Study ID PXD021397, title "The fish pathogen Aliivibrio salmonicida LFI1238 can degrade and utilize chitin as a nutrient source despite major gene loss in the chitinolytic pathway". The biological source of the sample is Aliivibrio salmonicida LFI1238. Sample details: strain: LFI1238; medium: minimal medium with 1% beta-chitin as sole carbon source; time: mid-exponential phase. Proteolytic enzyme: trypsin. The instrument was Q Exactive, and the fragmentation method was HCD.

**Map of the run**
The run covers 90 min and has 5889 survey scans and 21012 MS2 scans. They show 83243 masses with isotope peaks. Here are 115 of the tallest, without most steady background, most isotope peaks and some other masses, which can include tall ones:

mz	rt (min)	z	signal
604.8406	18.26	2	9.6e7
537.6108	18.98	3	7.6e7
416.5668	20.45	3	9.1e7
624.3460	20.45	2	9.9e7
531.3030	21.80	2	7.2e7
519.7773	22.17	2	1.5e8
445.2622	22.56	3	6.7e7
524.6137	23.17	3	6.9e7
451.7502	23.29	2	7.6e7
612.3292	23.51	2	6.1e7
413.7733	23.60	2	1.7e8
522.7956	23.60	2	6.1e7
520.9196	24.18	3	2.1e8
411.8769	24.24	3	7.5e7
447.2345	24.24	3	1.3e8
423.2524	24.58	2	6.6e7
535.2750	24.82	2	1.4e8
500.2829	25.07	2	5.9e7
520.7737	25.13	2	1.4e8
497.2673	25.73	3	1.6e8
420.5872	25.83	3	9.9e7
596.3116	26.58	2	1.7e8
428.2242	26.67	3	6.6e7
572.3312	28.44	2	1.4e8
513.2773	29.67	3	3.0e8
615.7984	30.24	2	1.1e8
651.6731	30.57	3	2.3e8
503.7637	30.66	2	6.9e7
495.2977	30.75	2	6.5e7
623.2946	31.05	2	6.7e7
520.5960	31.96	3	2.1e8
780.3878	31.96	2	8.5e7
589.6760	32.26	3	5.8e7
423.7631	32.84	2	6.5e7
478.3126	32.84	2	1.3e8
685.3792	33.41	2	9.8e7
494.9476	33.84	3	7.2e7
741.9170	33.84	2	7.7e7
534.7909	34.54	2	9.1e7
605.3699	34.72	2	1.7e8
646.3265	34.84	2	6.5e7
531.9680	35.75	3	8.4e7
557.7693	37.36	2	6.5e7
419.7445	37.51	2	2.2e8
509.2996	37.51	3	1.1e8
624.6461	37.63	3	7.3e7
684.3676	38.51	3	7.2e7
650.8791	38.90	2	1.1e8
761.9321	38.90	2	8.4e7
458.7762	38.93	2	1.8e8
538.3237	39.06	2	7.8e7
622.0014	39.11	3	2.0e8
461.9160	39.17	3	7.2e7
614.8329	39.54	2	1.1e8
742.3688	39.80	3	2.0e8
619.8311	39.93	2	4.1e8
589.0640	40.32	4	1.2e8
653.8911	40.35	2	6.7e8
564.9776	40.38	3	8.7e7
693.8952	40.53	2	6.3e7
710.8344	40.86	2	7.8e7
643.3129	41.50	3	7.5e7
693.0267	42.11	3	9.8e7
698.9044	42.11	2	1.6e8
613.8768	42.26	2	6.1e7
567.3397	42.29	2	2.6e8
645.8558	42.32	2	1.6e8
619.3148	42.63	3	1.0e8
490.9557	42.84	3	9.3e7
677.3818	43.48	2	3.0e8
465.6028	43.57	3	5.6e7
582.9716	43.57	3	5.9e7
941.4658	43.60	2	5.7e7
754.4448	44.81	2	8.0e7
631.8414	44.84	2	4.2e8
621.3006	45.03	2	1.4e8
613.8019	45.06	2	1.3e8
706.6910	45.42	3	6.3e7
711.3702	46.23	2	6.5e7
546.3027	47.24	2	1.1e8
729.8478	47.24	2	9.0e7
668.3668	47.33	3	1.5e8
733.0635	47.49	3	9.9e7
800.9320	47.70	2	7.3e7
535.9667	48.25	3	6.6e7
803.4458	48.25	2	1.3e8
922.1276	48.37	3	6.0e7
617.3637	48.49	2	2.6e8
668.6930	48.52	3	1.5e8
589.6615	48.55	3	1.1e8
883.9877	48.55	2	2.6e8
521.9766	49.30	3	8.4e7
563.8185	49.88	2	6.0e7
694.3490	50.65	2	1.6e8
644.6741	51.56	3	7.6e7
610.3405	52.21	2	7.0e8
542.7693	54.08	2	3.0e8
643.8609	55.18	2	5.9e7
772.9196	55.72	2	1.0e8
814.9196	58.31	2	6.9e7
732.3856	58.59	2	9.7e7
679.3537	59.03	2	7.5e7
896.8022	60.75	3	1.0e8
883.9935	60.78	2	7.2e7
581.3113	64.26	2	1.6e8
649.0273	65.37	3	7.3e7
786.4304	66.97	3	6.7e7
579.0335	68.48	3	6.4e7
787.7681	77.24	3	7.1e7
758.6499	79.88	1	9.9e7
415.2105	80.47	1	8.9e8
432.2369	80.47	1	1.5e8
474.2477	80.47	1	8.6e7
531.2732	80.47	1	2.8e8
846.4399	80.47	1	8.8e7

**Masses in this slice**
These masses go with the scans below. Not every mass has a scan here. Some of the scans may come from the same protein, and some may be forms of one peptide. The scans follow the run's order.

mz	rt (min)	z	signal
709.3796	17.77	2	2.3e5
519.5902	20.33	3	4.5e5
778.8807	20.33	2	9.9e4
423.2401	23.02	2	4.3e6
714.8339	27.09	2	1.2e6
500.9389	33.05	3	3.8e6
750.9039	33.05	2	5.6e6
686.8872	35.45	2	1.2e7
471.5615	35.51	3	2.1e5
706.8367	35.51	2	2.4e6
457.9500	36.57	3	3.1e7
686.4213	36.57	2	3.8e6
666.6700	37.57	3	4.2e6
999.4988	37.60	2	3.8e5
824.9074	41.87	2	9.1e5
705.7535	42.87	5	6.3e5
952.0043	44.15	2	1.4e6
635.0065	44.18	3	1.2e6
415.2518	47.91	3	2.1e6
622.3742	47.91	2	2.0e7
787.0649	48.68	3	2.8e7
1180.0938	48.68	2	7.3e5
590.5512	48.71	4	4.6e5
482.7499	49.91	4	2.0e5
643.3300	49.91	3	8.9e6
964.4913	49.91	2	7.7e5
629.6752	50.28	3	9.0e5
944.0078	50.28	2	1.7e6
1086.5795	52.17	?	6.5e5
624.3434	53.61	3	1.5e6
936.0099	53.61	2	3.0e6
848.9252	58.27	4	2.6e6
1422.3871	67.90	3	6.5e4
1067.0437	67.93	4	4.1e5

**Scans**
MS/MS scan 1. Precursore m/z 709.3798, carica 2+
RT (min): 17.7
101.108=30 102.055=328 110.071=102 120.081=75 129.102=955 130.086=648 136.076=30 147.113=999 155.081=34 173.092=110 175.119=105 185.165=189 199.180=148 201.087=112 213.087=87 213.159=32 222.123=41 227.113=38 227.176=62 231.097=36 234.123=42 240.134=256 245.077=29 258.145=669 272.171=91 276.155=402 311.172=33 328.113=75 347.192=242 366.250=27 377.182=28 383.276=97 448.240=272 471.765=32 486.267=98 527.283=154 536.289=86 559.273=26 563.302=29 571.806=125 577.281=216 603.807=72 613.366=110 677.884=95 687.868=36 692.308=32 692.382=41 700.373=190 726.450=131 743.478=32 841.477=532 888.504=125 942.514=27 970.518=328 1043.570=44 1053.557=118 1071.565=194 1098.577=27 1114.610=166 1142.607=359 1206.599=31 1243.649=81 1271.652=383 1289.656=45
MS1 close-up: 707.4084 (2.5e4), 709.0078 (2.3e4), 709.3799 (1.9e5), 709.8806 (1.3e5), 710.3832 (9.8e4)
ID: LLRTELDETAEK - very strong
Fragment assignments: K immonium (101.11); E immonium (102.06); y1-H2O (129.10); y1-NH3 (130.09); y1 (147.11); TA-H2O internal (155.08); TA internal (173.09); a2 (199.18); AE internal (201.09); TE-H2O internal (213.09); b2 (227.18); TE internal (231.10); DE internal (245.08); y2-H2O (258.15); y2 (276.16); y3 (347.19); b3-NH3 (366.25); b3 (383.28); y4 (448.24); b9-H2O++ (527.28); b9++ (536.29); y5-H2O (559.27); b10++ (571.81); y5 (577.28); b5 (613.37); y6 (692.31); parent-H2O++ (700.37); b6 (726.45); b7 (841.48); b8 (970.52); a9 (1043.57); b9-H2O (1053.56); b9 (1071.57); a10 (1114.61); b10 (1142.61); a11 (1243.65); b11 (1271.65)

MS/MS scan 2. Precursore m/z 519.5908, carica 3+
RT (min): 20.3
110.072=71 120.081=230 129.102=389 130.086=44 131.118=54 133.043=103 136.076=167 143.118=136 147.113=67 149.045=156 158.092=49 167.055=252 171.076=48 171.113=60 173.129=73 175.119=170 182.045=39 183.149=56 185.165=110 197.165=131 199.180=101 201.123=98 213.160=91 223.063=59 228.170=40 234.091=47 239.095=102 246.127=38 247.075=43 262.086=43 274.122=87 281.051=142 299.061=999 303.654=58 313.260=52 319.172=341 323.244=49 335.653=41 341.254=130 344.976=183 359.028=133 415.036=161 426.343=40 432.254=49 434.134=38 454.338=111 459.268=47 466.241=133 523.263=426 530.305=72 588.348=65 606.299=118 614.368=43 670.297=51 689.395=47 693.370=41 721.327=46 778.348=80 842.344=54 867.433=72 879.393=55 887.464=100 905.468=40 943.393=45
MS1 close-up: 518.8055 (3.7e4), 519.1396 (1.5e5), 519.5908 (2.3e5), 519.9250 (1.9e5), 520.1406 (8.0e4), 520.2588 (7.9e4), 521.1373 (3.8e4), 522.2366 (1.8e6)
ID: KVILC(+57.02)TGDM(+15.99)GFGSR - very strong
Fragment assignments: F immonium (120.08); C(cam) immonium (133.04); y1-NH3 (158.09); y1 (175.12); b2 (228.17); y6-CH4SO++ (303.65); a3 (313.26); y3 (319.17); b3-H2O (323.24); y6++ (335.65); b3 (341.25); a4 (426.34); C(+57.02)TGD internal (434.13); b4 (454.34); y4 (466.24); y5 (523.26); y6-CH4SO (606.30); b5 (614.37); y6 (670.30); y7-CH4SO (721.33); y8-CH4SO (778.35); y8 (842.34); y9-CH4SO (879.39); b8 (887.46); y9 (943.39)

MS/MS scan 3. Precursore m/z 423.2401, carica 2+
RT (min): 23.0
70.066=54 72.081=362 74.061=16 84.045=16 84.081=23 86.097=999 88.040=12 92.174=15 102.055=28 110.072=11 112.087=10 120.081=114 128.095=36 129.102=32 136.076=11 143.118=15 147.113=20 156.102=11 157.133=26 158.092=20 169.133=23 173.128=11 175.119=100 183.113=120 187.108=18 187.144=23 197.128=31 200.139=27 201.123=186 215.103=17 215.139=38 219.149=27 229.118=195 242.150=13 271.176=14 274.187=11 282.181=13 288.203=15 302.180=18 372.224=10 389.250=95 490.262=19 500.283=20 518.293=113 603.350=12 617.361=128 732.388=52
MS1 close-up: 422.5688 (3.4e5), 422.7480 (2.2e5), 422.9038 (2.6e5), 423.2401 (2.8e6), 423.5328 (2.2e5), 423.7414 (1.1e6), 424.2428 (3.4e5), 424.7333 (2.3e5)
ID: LDVETLR - very strong
Fragment assignments: V immonium (72.08); T immonium (74.06); E-H2O immonium (84.05); L/I immonium (86.10); D immonium (88.04); E immonium (102.06); R-NH3 immonium (112.09); y1-NH3 (158.09); y1 (175.12); DV-CO internal (187.11); TL-CO internal (187.14); TL-H2O internal (197.13); a2 (201.12); DV internal (215.10); TL internal (215.14); b2 (229.12); y2-NH3 (271.18); y2 (288.20); y3-NH3 (372.22); y3 (389.25); y4-H2O (500.28); y4 (518.29); y5 (617.36); y6 (732.39)

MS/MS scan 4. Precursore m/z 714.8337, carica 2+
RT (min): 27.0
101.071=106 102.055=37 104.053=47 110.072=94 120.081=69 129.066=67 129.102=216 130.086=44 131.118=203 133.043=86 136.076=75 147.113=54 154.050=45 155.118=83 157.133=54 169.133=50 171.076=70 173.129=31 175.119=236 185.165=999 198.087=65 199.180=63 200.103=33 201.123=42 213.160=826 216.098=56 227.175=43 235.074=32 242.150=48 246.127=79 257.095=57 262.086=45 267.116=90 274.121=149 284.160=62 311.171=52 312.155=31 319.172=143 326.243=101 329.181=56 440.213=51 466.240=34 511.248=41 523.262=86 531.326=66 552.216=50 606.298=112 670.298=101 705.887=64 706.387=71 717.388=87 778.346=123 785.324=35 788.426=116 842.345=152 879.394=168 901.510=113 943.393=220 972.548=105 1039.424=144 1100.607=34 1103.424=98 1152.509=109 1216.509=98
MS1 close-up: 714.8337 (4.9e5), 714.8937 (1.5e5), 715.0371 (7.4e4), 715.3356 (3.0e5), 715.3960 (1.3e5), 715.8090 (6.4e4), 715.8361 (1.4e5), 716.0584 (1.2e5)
Relative to scan 2, the neutral mass is about 128.10 Da lighter. Recurring here: scan 2's y1, y3, y4, y5, y6, y8 and y9. Shifted by that mass: that scan's b3 to 213.16 (b2 here), b4 to 326.24 (b3 here).
ID: VILC(+57.02)TGDM(+15.99)GFGSR - very strong
Fragment assignments: M immonium (104.05); F immonium (120.08); C(cam) immonium (133.04); y1 (175.12); a2 (185.17); IL-CO internal (199.18); b2 (213.16); IL internal (227.18); LC(+57.02)-CO internal (246.13); C(+57.02)T internal (262.09); LC(+57.02) internal (274.12); y3 (319.17); b3 (326.24); y4 (466.24); y5 (523.26); y10++ (552.22); y6-CH4SO (606.30); y6 (670.30); y8-CH4SO (778.35); y7 (785.32); y8 (842.35); y9-CH4SO (879.39); y9 (943.39); y10-CH4SO (1039.42); y10 (1103.42); y11-CH4SO (1152.51); y11 (1216.51)

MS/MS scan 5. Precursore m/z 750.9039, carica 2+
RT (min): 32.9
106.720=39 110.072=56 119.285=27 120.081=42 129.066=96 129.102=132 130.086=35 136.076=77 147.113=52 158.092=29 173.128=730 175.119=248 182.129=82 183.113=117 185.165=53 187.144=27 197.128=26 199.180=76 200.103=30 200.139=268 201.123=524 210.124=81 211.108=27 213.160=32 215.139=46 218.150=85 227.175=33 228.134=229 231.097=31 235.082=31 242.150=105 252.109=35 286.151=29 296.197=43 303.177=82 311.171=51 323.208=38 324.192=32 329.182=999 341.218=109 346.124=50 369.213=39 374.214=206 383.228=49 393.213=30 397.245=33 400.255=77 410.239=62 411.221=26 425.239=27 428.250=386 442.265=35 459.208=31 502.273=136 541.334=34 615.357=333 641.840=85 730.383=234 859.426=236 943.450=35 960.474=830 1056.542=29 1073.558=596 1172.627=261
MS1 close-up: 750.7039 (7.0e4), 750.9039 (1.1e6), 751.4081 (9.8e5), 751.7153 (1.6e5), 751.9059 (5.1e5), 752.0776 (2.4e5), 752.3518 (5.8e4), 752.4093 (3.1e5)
ID: SLQVITEDLQAQR - very strong
Fragment assignments: y1-NH3 (158.09); a2 (173.13); y1 (175.12); b2-H2O (183.11); VI-CO internal (185.17); IT-CO internal (187.14); IT-H2O internal (197.13); QA internal (200.10); QV-CO internal (200.14); b2 (201.12); VI internal (213.16); IT internal (215.14); QV internal (228.13); TE internal (231.10); LQ internal (242.15); y2-NH3 (286.15); y2 (303.18); b3-H2O (311.17); b3 (329.18); LQV internal (341.22); TED internal (346.12); y3 (374.21); a4 (400.26); b4-H2O (410.24); b4-NH3 (411.22); b4 (428.25); QVIT internal (442.27); ITED internal (459.21); y4 (502.27); b5 (541.33); y5 (615.36); y11-H2O++ (641.84); y6 (730.38); y7 (859.43); y8-NH3 (943.45); y8 (960.47); y9 (1073.56); y10 (1172.63)

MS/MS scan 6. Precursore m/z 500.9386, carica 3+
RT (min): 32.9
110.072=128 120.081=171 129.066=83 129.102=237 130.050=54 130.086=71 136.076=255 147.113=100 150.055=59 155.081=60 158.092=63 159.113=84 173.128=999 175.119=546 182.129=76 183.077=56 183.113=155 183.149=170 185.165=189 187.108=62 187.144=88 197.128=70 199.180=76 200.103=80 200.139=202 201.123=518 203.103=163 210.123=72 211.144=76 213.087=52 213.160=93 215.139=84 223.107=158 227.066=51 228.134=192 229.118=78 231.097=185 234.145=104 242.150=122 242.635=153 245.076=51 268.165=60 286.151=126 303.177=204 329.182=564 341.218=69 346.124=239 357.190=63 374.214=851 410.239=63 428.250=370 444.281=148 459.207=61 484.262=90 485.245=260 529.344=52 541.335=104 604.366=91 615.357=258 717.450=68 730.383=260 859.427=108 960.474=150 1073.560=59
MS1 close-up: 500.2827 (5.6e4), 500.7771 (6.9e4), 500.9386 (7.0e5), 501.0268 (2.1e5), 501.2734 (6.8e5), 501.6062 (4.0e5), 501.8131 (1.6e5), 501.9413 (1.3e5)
The same neutral mass as scan 5, at another charge and at about the same time. The peaks in common include scan 5's y1, y2, y3, y5, y6, y7, y8 and y9.
ID: SLQVITEDLQAQR - very strong
Fragment assignments: y1-NH3 (158.09); a2 (173.13); y1 (175.12); b2-H2O (183.11); VI-CO internal (185.17); IT-CO internal (187.14); IT-H2O internal (197.13); QA internal (200.10); QV-CO internal (200.14); b2 (201.12); TE-CO internal (203.10); TE-H2O internal (213.09); VI internal (213.16); IT internal (215.14); ED-H2O internal (227.07); QV internal (228.13); DL internal (229.12); TE internal (231.10); LQ internal (242.15); ED internal (245.08); y2-NH3 (286.15); y2 (303.18); b3 (329.18); LQV internal (341.22); TED internal (346.12); y3-NH3 (357.19); y3 (374.21); b4-H2O (410.24); b4 (428.25); ITED internal (459.21); y4-H2O (484.26); y4-NH3 (485.25); b5 (541.34); y5 (615.36); y6 (730.38); y7 (859.43); y8 (960.47); y9 (1073.56)

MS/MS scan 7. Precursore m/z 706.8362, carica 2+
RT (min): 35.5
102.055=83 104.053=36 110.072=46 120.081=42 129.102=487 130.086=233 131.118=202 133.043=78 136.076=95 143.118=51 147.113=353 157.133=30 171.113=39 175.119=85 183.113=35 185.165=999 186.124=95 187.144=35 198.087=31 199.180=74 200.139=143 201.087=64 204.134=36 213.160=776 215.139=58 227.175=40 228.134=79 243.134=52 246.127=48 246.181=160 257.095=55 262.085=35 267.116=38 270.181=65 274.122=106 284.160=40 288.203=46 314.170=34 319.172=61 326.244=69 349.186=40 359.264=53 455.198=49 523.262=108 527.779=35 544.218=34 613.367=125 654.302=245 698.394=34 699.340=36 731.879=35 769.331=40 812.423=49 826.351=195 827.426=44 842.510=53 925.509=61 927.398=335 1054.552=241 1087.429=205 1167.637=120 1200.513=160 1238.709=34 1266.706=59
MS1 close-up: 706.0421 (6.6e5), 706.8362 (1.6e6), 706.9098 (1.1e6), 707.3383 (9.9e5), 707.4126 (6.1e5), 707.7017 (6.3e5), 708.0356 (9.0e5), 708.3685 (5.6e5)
Compared with scan 4, the neutral mass is about 16.00 Da lighter. The peaks in common include that scan's b2, b3, y1, y3 and y5. Shifted by that mass: scan 4's y6 to 654.30, y7 to 769.33, y8 to 826.35, y9 to 927.40, y10 to 1087.43.
ID: VILC(+57.02)TGDMGFGSR - very strong
Fragment assignments: M immonium (104.05); F immonium (120.08); C(cam) immonium (133.04); y1 (175.12); a2 (185.17); IL-CO internal (199.18); b2 (213.16); IL internal (227.18); LC(+57.02)-CO internal (246.13); C(+57.02)T internal (262.09); LC(+57.02) internal (274.12); y3 (319.17); b3 (326.24); y9-H2O++ (455.20); y5 (523.26); y10++ (544.22); y6 (654.30); y7 (769.33); y8 (826.35); y9 (927.40); y10 (1087.43); y11 (1200.51)
Another precursor seems to contribute: NLAERDLIELVK, charge 2, m/z 706.91; its peaks: y1 (147.11); b2 (228.13); y2 (246.18); y3 (359.26); b6 (699.34); b7 (812.42); b8 (925.51); b9 (1054.55); b10 (1167.64); b11 (1266.71)

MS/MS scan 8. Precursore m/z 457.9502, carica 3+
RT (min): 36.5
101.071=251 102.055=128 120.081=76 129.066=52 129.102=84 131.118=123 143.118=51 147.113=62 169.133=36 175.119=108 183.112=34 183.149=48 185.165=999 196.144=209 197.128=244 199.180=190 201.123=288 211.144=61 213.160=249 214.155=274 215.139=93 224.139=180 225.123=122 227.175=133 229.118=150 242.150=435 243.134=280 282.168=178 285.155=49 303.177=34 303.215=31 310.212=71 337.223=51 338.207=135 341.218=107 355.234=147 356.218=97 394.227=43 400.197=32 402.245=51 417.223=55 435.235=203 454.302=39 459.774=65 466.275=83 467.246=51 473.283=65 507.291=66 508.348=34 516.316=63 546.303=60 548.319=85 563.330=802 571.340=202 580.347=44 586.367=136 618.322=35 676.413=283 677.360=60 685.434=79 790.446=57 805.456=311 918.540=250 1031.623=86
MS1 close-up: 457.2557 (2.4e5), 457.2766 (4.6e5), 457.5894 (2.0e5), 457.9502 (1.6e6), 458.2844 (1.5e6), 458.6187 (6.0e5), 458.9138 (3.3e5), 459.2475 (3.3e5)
ID: VLQLLELPYRK - very strong
Fragment assignments: Q immonium (101.07); E immonium (102.06); y1-H2O (129.10); y1 (147.11); LP-CO internal (183.15); a2 (185.17); LL-CO internal (199.18); LP internal (211.14); b2 (213.16); LQ-CO internal (214.16); LE-CO internal (215.14); LE-H2O internal (225.12); LL internal (227.18); LQ internal (242.15); LE internal (243.13); y4++ (282.17); y2 (303.22); LLE-H2O internal (338.21); b3 (341.22); LQL internal (355.23); LLE internal (356.22); y6-H2O++ (394.23); PYR internal (417.22); b4 (454.30); y7++ (459.77); y3 (466.28); y8++ (516.32); y4-NH3 (546.30); y4 (563.33); y9-H2O++ (571.34); y9++ (580.35); y5 (676.41); y6 (805.46); y7 (918.54); y8 (1031.62)

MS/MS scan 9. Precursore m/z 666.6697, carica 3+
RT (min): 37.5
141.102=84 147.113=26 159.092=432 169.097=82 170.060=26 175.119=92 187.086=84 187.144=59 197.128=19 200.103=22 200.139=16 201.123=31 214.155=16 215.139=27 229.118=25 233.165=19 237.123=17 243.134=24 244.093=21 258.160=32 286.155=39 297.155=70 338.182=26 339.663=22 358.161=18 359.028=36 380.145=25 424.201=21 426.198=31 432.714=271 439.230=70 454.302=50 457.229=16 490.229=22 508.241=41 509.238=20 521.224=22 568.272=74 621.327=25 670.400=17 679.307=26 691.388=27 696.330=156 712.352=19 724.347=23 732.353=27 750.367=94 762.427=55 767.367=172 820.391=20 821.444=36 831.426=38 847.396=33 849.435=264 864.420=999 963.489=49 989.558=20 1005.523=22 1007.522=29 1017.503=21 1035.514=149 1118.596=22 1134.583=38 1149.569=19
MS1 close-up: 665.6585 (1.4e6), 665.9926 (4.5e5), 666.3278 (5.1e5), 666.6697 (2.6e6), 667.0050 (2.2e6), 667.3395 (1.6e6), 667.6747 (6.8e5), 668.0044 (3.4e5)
ID: KTYDLEVWVPAQETYR - very strong
Fragment assignments: PA-CO internal (141.10); W immonium (159.09); PA internal (169.10); y1 (175.12); VP internal (197.13); AQ internal (200.10); DL-CO internal (201.12); LE-CO internal (215.14); DL internal (229.12); LE internal (243.13); VW-CO internal (258.16); VW internal (286.16); PAQ internal (297.16); y2 (338.18); y5-H2O++ (339.66); DLE internal (358.16); TYD internal (380.15); y7-NH3++ (424.20); PAQE internal (426.20); y7++ (432.71); y3 (439.23); DLEV internal (457.23); b4-H2O (490.23); b4 (508.24); YDLE internal (521.22); y4 (568.27); b5 (621.33); y5-NH3 (679.31); y5 (696.33); b6-H2O (732.35); b6 (750.37); y6 (767.37); a7 (821.44); b7-H2O (831.43); y7-NH3 (847.40); b7 (849.44); y7 (864.42); y8 (963.49); a8 (1007.52); b8-H2O (1017.50); b8 (1035.51); b9 (1134.58); y9 (1149.57)

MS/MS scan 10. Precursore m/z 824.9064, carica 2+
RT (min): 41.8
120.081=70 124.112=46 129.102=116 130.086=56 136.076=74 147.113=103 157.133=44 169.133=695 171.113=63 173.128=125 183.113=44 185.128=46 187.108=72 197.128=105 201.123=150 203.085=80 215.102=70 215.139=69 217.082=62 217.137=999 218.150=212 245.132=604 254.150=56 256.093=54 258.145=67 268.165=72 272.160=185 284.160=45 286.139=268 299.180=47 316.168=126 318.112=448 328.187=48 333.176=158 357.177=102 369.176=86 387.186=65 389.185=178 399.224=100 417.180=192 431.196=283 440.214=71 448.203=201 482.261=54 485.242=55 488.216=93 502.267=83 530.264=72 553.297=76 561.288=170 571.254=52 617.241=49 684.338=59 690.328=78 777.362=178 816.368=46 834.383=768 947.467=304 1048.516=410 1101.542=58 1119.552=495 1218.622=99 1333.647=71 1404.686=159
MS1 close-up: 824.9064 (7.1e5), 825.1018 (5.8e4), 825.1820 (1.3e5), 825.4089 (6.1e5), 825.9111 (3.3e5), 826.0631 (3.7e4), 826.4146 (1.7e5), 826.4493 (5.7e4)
ID: IMADVATLGSELDDAK - very strong
Fragment assignments: y1-H2O (129.10); y1-NH3 (130.09); y1 (147.11); VA internal (171.11); DV-CO internal (187.11); TL-H2O internal (197.13); y2-NH3 (201.12); MA internal (203.09); DV internal (215.10); TL internal (215.14); SE internal (217.08); a2 (217.14); y2 (218.15); b2 (245.13); VAT-H2O internal (254.15); LGS internal (258.15); VAT internal (272.16); ADV internal (286.14); b3 (316.17); MAD internal (318.11); y3 (333.18); ADVA internal (357.18); DVAT internal (387.19); MADV internal (417.18); b4 (431.20); y4 (448.20); a5 (502.27); b5 (530.26); y5 (561.29); b7-H2O (684.34); y6 (690.33); y7 (777.36); y8-H2O (816.37); y8 (834.38); y9 (947.47); y10 (1048.52); y11-H2O (1101.54); y11 (1119.55); y12 (1218.62); y13 (1333.65); y14 (1404.69)

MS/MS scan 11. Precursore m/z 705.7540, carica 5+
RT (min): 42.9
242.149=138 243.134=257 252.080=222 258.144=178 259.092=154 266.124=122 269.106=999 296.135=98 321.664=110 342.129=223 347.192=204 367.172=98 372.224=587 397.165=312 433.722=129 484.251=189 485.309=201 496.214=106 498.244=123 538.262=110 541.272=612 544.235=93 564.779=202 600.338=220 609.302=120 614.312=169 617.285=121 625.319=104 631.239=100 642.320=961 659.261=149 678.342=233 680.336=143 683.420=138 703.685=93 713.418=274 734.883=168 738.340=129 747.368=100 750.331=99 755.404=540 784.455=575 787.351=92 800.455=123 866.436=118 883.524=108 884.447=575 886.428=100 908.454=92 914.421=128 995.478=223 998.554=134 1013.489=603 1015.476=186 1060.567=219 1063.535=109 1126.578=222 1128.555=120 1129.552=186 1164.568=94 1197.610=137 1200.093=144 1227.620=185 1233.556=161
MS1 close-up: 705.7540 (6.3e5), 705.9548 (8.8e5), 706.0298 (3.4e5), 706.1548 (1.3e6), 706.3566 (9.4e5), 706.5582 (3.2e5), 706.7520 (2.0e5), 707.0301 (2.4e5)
ID: MHQFDKVELVQITKPEDSMAALEELTGHAEK - very strong
Fragment assignments: QI internal (242.15); EL internal (243.13); y2-H2O (258.14); EE internal (259.09); HQ internal (266.12); b2 (269.11); TGH internal (296.14); y6++ (321.66); PED internal (342.13); y3 (347.19); TGHA internal (367.17); b3 (397.17); y8-H2O++ (433.72); y4 (484.25); y9-H2O++ (498.24); y5 (541.27); b4 (544.24); b9++ (564.78); b10++ (614.31); PEDSMA internal (631.24); y6 (642.32); b5 (659.26); b11++ (678.34); b12++ (734.88); y7 (755.40); b6 (787.35); y8-H2O (866.44); y8 (884.45); b7 (886.43); y17++ (914.42); y9 (1013.49); b18++ (1063.54); y10 (1126.58); b9 (1128.56); b20++ (1164.57); y11 (1197.61); b21++ (1200.09); b10 (1227.62)
Another precursor seems to contribute: VGTLLM(+15.99)QC(+57.02)AQDVAIDLPQK, charge 3, m/z 706.03; its peaks: y3 (372.22); y4 (485.31); y5 (600.34); y6 (713.42); y7 (784.46); y8 (883.52); y9 (998.55); b11 (1233.56)

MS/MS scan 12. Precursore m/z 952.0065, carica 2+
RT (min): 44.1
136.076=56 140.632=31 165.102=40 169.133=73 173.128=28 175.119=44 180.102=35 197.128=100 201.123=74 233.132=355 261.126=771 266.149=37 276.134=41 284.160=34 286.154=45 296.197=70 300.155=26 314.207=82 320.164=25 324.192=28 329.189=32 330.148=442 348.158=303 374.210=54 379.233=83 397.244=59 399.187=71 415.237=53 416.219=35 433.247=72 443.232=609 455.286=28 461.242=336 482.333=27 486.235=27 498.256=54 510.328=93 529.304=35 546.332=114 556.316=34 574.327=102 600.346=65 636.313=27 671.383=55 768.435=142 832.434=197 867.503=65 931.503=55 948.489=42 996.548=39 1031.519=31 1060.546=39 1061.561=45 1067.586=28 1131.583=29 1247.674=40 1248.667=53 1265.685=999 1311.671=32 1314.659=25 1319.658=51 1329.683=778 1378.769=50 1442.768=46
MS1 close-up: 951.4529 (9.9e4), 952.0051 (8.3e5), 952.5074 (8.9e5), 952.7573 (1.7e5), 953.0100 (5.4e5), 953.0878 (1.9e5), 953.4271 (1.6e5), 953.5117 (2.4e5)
ID: M(+15.99)LSLIPTAEVPVTNM(+15.99)VR - very strong
Fragment assignments: LS-CO internal (173.13); y1 (175.12); b2-CH4SO (197.13); LS internal (201.12); a2 (233.13); b2 (261.13); b3-CH4SO (284.16); VPV internal (296.20); AEV internal (300.16); LSL internal (314.21); a3 (320.16); b3-H2O (330.15); b3 (348.16); b4-CH4SO (397.24); PTAE internal (399.19); a4 (433.25); b4-H2O (443.23); b4 (461.24); PTAEV internal (498.26); b5-CH4SO (510.33); a5 (546.33); b5-H2O (556.32); b5 (574.33); y5 (636.31); b6 (671.38); y7-CH4SO (768.44); y7 (832.43); y8-CH4SO (867.50); y8 (931.50); y9-CH4SO (996.55); y9 (1060.55); y10-CH4SO (1067.59); y10 (1131.58); y12-CH4SO (1265.69); y12-H2O (1311.67); y12 (1329.68); y13-CH4SO (1378.77); y13 (1442.77)

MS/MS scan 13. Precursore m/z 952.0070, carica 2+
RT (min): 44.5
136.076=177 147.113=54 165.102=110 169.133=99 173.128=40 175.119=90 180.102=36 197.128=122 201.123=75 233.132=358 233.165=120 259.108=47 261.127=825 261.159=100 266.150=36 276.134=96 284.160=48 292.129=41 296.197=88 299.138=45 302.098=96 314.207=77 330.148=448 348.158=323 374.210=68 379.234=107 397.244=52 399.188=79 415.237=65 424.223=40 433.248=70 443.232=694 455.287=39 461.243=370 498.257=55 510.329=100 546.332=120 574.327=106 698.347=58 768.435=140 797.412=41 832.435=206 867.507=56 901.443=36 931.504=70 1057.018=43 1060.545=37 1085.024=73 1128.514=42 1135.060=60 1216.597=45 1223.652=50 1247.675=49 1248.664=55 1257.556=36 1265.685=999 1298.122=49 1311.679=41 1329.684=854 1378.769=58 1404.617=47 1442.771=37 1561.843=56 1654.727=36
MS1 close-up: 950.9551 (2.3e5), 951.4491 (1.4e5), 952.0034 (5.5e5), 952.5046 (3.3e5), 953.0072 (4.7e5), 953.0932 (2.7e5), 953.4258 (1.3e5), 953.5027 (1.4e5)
The same precursor as scan 12 and at about the same time. The peaks in common include scan 12's b4, b5, y1, y7, y8, y9, y12 and y13.
ID: M(+15.99)LSLIPTAEVPVTNM(+15.99)VR - very strong
Fragment assignments: LS-CO internal (173.13); y1 (175.12); b2-CH4SO (197.13); LS internal (201.12); a2 (233.13); b2 (261.13); b3-CH4SO (284.16); VPV internal (296.20); LSL internal (314.21); b3-H2O (330.15); b3 (348.16); b4-CH4SO (397.24); PTAE internal (399.19); a4 (433.25); b4-H2O (443.23); b4 (461.24); PTAEV internal (498.26); b5-CH4SO (510.33); a5 (546.33); b5 (574.33); y7-CH4SO (768.44); y7 (832.44); y8-CH4SO (867.51); y8 (931.50); y9 (1060.55); y12-CH4SO (1265.69); y12-H2O (1311.68); y12 (1329.68); y13-CH4SO (1378.77); y13 (1442.77)

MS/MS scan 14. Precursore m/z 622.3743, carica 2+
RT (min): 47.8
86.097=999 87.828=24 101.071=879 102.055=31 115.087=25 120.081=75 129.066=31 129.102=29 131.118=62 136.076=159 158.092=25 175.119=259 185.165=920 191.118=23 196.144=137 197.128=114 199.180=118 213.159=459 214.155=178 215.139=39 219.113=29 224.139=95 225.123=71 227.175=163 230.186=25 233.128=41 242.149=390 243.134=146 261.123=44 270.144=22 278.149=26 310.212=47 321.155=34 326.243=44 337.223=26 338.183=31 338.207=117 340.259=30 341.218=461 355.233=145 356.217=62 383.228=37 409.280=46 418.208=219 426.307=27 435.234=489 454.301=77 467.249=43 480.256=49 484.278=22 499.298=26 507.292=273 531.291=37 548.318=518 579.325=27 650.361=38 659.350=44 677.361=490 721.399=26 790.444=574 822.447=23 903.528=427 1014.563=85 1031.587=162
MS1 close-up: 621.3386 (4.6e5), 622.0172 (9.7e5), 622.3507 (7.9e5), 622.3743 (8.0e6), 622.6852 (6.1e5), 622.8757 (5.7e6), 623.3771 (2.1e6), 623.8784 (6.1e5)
Relative to scan 8, this peptide measures about 128.09 Da lighter. Recurring here: scan 8's b2, b3 and b4. Moved by the same mass: scan 8's y2 to 175.12 (y1 here), y3 to 338.18 (y2 here), y4 to 435.23 (y3 here), y5 to 548.32 (y4 here), y6 to 677.36 (y5 here).
ID: VLQLLELPYR - very strong
Fragment assignments: L/I immonium (86.10); Q immonium (101.07); E immonium (102.06); Y immonium (136.08); y1-NH3 (158.09); y1 (175.12); a2 (185.17); b2 (213.16); LQ-CO internal (214.16); LE-CO internal (215.14); LE-H2O internal (225.12); PY-CO internal (233.13); LQ internal (242.15); LE internal (243.13); PY internal (261.12); y2-NH3 (321.16); y2 (338.18); LLE-H2O internal (338.21); b3 (341.22); LQL internal (355.23); LLE internal (356.22); y3-NH3 (418.21); a4 (426.31); y3 (435.23); b4 (454.30); QLLE internal (484.28); y8-H2O++ (507.29); y4-NH3 (531.29); y4 (548.32); y5-H2O (659.35); y5 (677.36); y6 (790.44); y7 (903.53); y8-NH3 (1014.56); y8 (1031.59)
Another precursor seems to contribute: LLILGSGPAGYTAAVYAAR, charge 3, m/z 622.02; its peaks: b2 (227.18); b3 (340.26); y4 (480.26); y5 (579.33); y6 (650.36); y7 (721.40); y8 (822.45)

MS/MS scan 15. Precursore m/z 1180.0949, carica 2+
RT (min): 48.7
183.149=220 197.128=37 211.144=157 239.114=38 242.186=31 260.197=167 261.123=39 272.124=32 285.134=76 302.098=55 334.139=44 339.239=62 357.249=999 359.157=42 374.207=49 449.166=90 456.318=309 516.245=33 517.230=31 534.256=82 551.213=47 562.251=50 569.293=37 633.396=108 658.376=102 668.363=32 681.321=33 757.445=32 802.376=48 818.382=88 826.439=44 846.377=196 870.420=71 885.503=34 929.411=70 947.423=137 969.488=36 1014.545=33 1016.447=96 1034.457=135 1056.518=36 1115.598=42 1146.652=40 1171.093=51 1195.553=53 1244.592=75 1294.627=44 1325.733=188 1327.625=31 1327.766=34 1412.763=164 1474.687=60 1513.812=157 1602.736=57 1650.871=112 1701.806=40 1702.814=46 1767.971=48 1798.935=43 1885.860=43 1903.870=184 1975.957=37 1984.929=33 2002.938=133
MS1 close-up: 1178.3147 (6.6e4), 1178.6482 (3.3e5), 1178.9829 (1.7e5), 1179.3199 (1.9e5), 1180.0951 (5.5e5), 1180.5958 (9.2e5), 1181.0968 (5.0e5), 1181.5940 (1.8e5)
ID: FGEDLFHTSPLTEQVSDVPLK - very strong
Fragment assignments: PL-CO internal (183.15); VP internal (197.13); PL internal (211.14); HT internal (239.11); y2-H2O (242.19); y2 (260.20); FH internal (285.13); GED internal (302.10); b3 (334.14); y3-H2O (339.24); y3 (357.25); TEQ internal (359.16); b4 (449.17); y4 (456.32); a5 (534.26); b5 (562.25); PLTEQ internal (569.29); y6 (658.38); PLTEQV internal (668.36); y7 (757.45); a7 (818.38); b7 (846.38); y8 (885.50); b8-H2O (929.41); b8 (947.42); y9 (1014.55); b9-H2O (1016.45); b9 (1034.46); y10 (1115.60); parent-H2O++ (1171.09); b11 (1244.59); y12 (1325.73); b12-H2O (1327.63); y13 (1412.76); b13 (1474.69); y14 (1513.81); b14 (1602.74); y15 (1650.87); b15 (1701.81); b15 iso1 (1702.81); b17-H2O (1885.86); b17 (1903.87); b18-H2O (1984.93); b18 (2002.94)

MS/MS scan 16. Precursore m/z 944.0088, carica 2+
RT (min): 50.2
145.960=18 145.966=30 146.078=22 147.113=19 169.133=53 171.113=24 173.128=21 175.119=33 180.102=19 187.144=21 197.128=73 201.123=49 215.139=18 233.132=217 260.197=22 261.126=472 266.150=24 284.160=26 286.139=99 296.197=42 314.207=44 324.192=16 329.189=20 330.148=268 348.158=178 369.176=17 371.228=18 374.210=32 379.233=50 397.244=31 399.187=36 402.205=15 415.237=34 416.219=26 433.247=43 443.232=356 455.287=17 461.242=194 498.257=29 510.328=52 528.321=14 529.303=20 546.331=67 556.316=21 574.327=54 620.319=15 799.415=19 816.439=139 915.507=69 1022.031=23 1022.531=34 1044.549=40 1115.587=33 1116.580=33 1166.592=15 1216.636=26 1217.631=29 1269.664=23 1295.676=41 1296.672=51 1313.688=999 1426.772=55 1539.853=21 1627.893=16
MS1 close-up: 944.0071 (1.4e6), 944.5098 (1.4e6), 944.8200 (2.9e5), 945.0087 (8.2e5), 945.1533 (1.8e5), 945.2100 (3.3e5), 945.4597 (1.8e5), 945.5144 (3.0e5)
Against scan 12, this peptide measures about 16.00 Da lighter. Recurring here: scan 12's b2, b3, b4, b5 and y1. Shifted by that mass: scan 12's y5 to 620.32, y7 to 816.44, y8 to 915.51, y9 to 1044.55, y10 to 1115.59.
ID: M(+15.99)LSLIPTAEVPVTNMVR - very strong
Fragment assignments: LS-CO internal (173.13); y1 (175.12); b2-CH4SO (197.13); LS internal (201.12); a2 (233.13); b2 (261.13); b3-CH4SO (284.16); VPV internal (296.20); LSL internal (314.21); b3-H2O (330.15); b3 (348.16); b4-CH4SO (397.24); PTAE internal (399.19); a4 (433.25); b4-H2O (443.23); b4 (461.24); PTAEV internal (498.26); b5-CH4SO (510.33); a5 (546.33); b5-H2O (556.32); b5 (574.33); y5 (620.32); y7-NH3 (799.42); y7 (816.44); y8 (915.51); y9 (1044.55); y10 (1115.59); y11 (1216.64); y11 iso1 (1217.63); y12-H2O (1295.68); y12-NH3 (1296.67); y12 (1313.69); y13 (1426.77); y14 (1539.85)

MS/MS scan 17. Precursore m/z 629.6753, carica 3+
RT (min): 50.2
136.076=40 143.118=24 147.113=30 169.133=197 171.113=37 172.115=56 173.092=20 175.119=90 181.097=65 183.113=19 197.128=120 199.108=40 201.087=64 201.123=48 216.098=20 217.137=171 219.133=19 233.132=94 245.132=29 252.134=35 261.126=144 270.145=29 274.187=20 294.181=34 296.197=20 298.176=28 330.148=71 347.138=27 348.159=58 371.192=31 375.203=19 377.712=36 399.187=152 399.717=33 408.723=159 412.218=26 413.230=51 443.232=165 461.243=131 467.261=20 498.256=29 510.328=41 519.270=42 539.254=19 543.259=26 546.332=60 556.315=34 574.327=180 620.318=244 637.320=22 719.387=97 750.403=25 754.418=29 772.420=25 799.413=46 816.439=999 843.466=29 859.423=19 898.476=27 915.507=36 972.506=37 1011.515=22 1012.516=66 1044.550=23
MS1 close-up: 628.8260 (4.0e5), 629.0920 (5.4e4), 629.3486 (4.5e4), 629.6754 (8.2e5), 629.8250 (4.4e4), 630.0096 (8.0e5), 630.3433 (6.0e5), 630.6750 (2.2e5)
The same neutral mass as scan 16, at another charge and at about the same time. Recurring here: that scan's b3, b4, b5, y1, y5, y7, y8 and y9.
ID: M(+15.99)LSLIPTAEVPVTNMVR - very strong
Fragment assignments: PT-CO internal (171.11); TA internal (173.09); y1 (175.12); PT-H2O internal (181.10); LS-H2O internal (183.11); b2-CH4SO (197.13); PT internal (199.11); AE internal (201.09); LS internal (201.12); TN internal (216.10); a2 (233.13); PTA-H2O internal (252.13); b2 (261.13); PTA internal (270.15); y2 (274.19); VPV internal (296.20); PVT internal (298.18); b3-H2O (330.15); TNM internal (347.14); b3 (348.16); PTAE internal (399.19); y7-H2O++ (399.72); y7++ (408.72); PVTN internal (412.22); b4-H2O (443.23); b4 (461.24); PTAEV internal (498.26); b5-CH4SO (510.33); y4 (519.27); PVTNM internal (543.26); a5 (546.33); b5-H2O (556.32); b5 (574.33); y5 (620.32); y6 (719.39); b7-H2O (754.42); b7 (772.42); y7-NH3 (799.41); y7 (816.44); b8 (843.47); y8-NH3 (898.48); y8 (915.51); b9 (972.51); y9 (1044.55)

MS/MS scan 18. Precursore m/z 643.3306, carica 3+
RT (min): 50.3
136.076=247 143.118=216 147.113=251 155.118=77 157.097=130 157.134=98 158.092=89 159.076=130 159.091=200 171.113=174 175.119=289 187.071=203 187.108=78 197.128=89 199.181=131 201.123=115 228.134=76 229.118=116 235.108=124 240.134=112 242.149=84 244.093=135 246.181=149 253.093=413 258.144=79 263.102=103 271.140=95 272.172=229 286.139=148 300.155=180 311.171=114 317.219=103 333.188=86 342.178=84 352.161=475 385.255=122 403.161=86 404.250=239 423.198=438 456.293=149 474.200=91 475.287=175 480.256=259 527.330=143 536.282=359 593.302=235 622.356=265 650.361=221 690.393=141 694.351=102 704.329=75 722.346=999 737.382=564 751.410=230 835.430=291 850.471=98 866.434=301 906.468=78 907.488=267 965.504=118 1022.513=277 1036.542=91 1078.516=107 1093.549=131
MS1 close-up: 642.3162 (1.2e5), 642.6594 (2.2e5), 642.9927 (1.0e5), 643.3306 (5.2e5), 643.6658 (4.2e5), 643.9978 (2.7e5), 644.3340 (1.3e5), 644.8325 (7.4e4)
ID: DHVALGELADGLDFASAVK - very strong
Fragment assignments: VA-CO internal (143.12); y1 (147.11); AS internal (159.08); VA internal (171.11); GE internal (187.07); LD-CO internal (201.12); LD internal (229.12); DF-CO internal (235.11); SAV-H2O internal (240.13); ALG internal (242.15); ADG internal (244.09); y2 (246.18); b2 (253.09); SAV internal (258.14); DF internal (263.10); DGL internal (286.14); LGE internal (300.16); y3 (317.22); b3 (352.16); y4 (404.25); b4 (423.20); y5 (475.29); b5 (536.28); b6 (593.30); y6 (622.36); a7 (694.35); b7-H2O (704.33); b7 (722.35); y7 (737.38); b8 (835.43); y8 (850.47); b9 (906.47); y9 (907.49); y10 (1022.51); b11 (1078.52); y11 (1093.55)

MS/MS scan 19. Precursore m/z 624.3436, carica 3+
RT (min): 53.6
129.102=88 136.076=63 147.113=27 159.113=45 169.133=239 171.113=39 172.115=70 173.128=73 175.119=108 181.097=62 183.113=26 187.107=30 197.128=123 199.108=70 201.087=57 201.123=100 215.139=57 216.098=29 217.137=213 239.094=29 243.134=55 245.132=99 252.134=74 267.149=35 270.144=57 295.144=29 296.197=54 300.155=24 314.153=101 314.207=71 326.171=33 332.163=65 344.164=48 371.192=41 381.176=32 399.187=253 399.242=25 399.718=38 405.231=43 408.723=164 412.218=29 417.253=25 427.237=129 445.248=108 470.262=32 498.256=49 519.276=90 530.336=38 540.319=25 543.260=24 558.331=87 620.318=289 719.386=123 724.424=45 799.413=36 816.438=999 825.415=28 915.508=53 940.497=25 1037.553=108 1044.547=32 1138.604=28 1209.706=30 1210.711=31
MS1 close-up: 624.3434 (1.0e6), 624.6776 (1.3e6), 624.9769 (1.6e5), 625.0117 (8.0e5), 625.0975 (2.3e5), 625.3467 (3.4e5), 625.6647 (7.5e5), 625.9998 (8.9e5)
Compared with scan 16, the neutral mass is about 15.99 Da lighter. Recurring here: that scan's y1, y5, y7, y8 and y9. Shifted by that mass: that scan's b2 to 245.13, b3 to 332.16, b4 to 445.25, b5 to 558.33.
ID: MLSLIPTAEVPVTNMVR - very strong
Fragment assignments: VP-CO internal (169.13); PT-CO internal (171.11); LS-CO internal (173.13); y1 (175.12); PT-H2O internal (181.10); LS-H2O internal (183.11); VP internal (197.13); PT internal (199.11); AE internal (201.09); LS internal (201.12); TN internal (216.10); a2 (217.14); b2 (245.13); PTA-H2O internal (252.13); PTA internal (270.14); VPV internal (296.20); AEV internal (300.16); b3-H2O (314.15); LSL internal (314.21); EVP internal (326.17); b3 (332.16); PTAE internal (399.19); y7-H2O++ (399.72); y3 (405.23); y7++ (408.72); PVTN internal (412.22); a4 (417.25); b4-H2O (427.24); b4 (445.25); PTAEV internal (498.26); a5 (530.34); b5-H2O (540.32); PVTNM internal (543.26); b5 (558.33); y5 (620.32); y6 (719.39); y7-NH3 (799.41); y7 (816.44); y8 (915.51); y9 (1044.55)

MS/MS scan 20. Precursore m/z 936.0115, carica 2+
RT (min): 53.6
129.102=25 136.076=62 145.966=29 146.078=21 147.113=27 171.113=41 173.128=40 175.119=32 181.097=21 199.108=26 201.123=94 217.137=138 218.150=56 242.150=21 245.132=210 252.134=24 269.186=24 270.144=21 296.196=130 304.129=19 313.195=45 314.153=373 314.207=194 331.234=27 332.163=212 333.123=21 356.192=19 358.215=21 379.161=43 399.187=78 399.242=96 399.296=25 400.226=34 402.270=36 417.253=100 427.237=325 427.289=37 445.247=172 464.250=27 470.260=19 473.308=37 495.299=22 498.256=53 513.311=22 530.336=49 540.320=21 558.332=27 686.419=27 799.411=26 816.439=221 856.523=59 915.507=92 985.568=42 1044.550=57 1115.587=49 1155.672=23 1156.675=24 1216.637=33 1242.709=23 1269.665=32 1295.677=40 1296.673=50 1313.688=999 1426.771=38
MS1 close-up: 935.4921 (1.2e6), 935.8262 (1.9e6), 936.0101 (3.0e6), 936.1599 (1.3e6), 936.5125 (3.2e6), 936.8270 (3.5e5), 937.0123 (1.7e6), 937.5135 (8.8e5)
Same neutral mass as scan 19, at another charge and at about the same time. Recurring here: scan 19's b2, b3, b4, b5, y1, y7, y8 and y9.
ID: MLSLIPTAEVPVTNMVR - very strong
Fragment assignments: PT-CO internal (171.11); LS-CO internal (173.13); y1 (175.12); PT-H2O internal (181.10); PT internal (199.11); LS internal (201.12); a2 (217.14); b2 (245.13); PTA-H2O internal (252.13); PTA internal (270.14); VPV internal (296.20); b3-H2O (314.15); LSL internal (314.21); b3 (332.16); PTAE internal (399.19); a4 (417.25); b4-H2O (427.24); LSLI internal (427.29); b4 (445.25); PTAEV internal (498.26); a5 (530.34); b5-H2O (540.32); b5 (558.33); y7-NH3 (799.41); y7 (816.44); y8 (915.51); y9 (1044.55); y10 (1115.59); y11 (1216.64); y12-H2O (1295.68); y12-H2O iso1 (1296.67); y12 (1313.69); y13 (1426.77)

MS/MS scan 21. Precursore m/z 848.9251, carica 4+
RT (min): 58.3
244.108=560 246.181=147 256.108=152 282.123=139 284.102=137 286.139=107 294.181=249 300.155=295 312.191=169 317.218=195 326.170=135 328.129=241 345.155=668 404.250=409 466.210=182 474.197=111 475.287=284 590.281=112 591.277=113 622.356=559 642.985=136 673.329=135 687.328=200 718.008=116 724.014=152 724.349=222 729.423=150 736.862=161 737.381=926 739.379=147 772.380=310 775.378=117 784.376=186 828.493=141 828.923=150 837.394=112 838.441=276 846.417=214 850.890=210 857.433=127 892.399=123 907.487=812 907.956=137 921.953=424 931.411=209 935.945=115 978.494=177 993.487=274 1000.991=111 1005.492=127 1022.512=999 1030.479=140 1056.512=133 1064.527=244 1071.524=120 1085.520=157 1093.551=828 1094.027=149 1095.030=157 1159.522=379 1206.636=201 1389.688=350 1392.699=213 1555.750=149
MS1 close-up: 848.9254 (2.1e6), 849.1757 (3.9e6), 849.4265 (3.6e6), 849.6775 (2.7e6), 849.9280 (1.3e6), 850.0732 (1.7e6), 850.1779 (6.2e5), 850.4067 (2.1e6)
Relative to scan 18, the neutral mass is about 1464.70 Da heavier. Recurring here: scan 18's y3, y4, y5, y6, y7, y9, y10 and y11.
ID: WGTPLTYDFEVRDHVALGELADGLDFASAVK - strong
Fragment assignments: b2 (244.11); y2 (246.18); DGL internal (286.14); TPL-H2O internal (294.18); LGE internal (300.16); TPL internal (312.19); y3 (317.22); b3 (345.16); y4 (404.25); y5 (475.29); PLTYD internal (590.28); y6 (622.36); b12-H2O++ (724.35); y7 (737.38); y17++ (838.44); b14-NH3++ (850.89); y9 (907.49); b16-NH3++ (935.95); b17++ (1000.99); y10-NH3 (1005.49); y10 (1022.51); b19-NH3++ (1085.52); y11 (1093.55); b19++ (1094.03); y12 (1206.64); y14 (1392.70)

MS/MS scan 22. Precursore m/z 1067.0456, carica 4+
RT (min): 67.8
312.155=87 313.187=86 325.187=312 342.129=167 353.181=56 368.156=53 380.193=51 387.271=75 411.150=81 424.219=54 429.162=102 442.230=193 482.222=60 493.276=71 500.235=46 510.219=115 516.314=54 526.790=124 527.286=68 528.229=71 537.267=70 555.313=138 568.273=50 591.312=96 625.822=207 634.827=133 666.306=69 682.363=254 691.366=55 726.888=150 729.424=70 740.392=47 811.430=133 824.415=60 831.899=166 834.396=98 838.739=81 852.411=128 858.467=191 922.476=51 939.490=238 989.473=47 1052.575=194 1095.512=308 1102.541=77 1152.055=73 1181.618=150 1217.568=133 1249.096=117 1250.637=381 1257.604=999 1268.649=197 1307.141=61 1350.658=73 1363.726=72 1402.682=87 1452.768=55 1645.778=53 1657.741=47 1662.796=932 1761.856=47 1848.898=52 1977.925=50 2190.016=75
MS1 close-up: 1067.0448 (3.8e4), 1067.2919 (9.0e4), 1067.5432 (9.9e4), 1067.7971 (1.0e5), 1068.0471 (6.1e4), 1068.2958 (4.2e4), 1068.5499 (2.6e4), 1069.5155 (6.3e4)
ID: AGLAELQQQIESIALSVPNLPDESVPYGKDEDENVEVLR - very strong
Fragment assignments: b4 (313.19); PNL internal (325.19); PDE internal (342.13); y3 (387.27); b5-H2O (424.22); PDES internal (429.16); b5 (442.23); y4 (516.31); PDESV internal (528.23); PNLPD internal (537.27); b6 (555.31); PNLPDE internal (666.31); y6 (729.42); b8 (811.43); y14++ (831.90); y22+++ (838.74); y7 (858.47); b9 (939.49); y17++ (989.47); b10 (1052.58); y19++ (1095.51); y9 (1102.54); y20++ (1152.06); b11 (1181.62); y10 (1217.57); y22-NH3++ (1249.10); b12-H2O (1250.64); y22++ (1257.60); b12 (1268.65); y23++ (1307.14); y24++ (1350.66); b13-H2O (1363.73); y12 (1402.68); b14 (1452.77); y14-NH3 (1645.78); y14 (1662.80); y15 (1761.86); y16 (1848.90); y17 (1977.93); y19 (2190.02)

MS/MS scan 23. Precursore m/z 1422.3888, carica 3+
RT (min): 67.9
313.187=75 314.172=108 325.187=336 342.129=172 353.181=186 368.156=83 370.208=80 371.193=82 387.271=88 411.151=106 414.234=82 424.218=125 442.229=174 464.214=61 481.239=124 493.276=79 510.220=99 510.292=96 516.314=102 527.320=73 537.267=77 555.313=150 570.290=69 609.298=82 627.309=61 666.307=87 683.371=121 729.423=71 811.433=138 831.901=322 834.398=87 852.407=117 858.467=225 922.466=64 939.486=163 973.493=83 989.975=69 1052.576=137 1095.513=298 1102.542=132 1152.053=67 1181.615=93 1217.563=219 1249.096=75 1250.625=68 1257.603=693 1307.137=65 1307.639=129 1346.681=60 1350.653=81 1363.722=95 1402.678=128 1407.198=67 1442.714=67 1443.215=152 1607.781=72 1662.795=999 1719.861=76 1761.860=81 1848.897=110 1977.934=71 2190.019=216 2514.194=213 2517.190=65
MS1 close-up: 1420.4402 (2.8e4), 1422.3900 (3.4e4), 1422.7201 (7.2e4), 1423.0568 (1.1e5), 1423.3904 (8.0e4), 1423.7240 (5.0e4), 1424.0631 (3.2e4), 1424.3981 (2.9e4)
Same neutral mass as scan 22, at another charge and at about the same time. Shared peaks include scan 22's y16, y17, y19, y19++, y20++, y22++, y23++ and y24++.
ID: AGLAELQQQIESIALSVPNLPDESVPYGKDEDENVEVLR - very strong
Fragment assignments: b4 (313.19); LAE internal (314.17); PNL internal (325.19); PDE internal (342.13); ELQ-H2O internal (353.18); LQQ internal (370.21); ELQ internal (371.19); y3 (387.27); a5 (414.23); b5-H2O (424.22); b5 (442.23); YGKD internal (464.21); y4 (516.31); a6 (527.32); PNLPD internal (537.27); b6 (555.31); PNLPDE internal (666.31); b7 (683.37); y6 (729.42); b8 (811.43); y14++ (831.90); y7 (858.47); b9-NH3 (922.47); b9 (939.49); y8 (973.49); b10 (1052.58); y19++ (1095.51); y9 (1102.54); y20++ (1152.05); b11 (1181.62); y10 (1217.56); y22-NH3++ (1249.10); y22++ (1257.60); y23++ (1307.14); y23++ iso1 (1307.64); y24++ (1350.65); b13-H2O (1363.72); y12 (1402.68); y25++ (1407.20); y26++ (1442.71); y26++ iso1 (1443.22); y14 (1662.80); y15 (1761.86); y16 (1848.90); y17 (1977.93); y19 (2190.02); y22 (2514.19)

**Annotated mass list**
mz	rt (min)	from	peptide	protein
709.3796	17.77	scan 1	LLRTELDETAEK	serS
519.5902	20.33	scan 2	KVILC(+57.02)TGDM(+15.99)GFGSR	serS
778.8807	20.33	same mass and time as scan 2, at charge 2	KVILC(+57.02)TGDM(+15.99)GFGSR	serS
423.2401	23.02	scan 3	LDVETLR	serS
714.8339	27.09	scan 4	VILC(+57.02)TGDM(+15.99)GFGSR	serS
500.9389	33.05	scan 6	SLQVITEDLQAQR	serS
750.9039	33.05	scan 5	SLQVITEDLQAQR	serS
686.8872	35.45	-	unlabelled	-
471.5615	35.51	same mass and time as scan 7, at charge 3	VILC(+57.02)TGDMGFGSR	serS
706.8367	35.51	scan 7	VILC(+57.02)TGDMGFGSR	serS
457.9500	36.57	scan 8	VLQLLELPYRK	serS
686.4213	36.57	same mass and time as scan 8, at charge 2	VLQLLELPYRK	serS
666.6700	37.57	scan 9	KTYDLEVWVPAQETYR	serS
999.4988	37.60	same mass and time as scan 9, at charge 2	KTYDLEVWVPAQETYR	serS
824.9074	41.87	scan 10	IMADVATLGSELDDAK	serS
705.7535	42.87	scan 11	MHQFDKVELVQITKPEDSMAALEELTGHAEK	serS
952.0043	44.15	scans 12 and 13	M(+15.99)LSLIPTAEVPVTNM(+15.99)VR	serS
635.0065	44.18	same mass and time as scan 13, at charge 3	M(+15.99)LSLIPTAEVPVTNM(+15.99)VR	serS
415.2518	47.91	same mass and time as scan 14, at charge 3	VLQLLELPYR	serS
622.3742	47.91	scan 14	VLQLLELPYR	serS
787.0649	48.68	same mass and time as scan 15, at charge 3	FGEDLFHTSPLTEQVSDVPLK	serS
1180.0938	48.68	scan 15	FGEDLFHTSPLTEQVSDVPLK	serS
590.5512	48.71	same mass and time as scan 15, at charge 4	FGEDLFHTSPLTEQVSDVPLK	serS
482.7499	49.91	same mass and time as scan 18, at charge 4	DHVALGELADGLDFASAVK	serS
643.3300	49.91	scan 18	DHVALGELADGLDFASAVK	serS
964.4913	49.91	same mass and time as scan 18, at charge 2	DHVALGELADGLDFASAVK	serS
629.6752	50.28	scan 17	M(+15.99)LSLIPTAEVPVTNMVR	serS
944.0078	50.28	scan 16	M(+15.99)LSLIPTAEVPVTNMVR	serS
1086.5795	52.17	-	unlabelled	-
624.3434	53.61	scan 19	MLSLIPTAEVPVTNMVR	serS
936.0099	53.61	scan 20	MLSLIPTAEVPVTNMVR	serS
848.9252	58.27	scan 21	WGTPLTYDFEVRDHVALGELADGLDFASAVK	serS
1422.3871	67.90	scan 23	AGLAELQQQIESIALSVPNLPDESVPYGKDEDENVEVLR	serS
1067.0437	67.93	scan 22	AGLAELQQQIESIALSVPNLPDESVPYGKDEDENVEVLR	serS

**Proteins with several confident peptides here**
- Scans 1, 2, 3, 4, 5, 6, 7, 8, 9, 10, 11, 12, 13, 14, 15, 16, 17, 18, 19, 20, 21, 22 and 23: 15 peptides of Serine--tRNA ligase (serS, B6ENN5). These scans cover residues 6-17, 25-31, 39-51, 73-158, 215-252 and 289-359 of its 435 residues.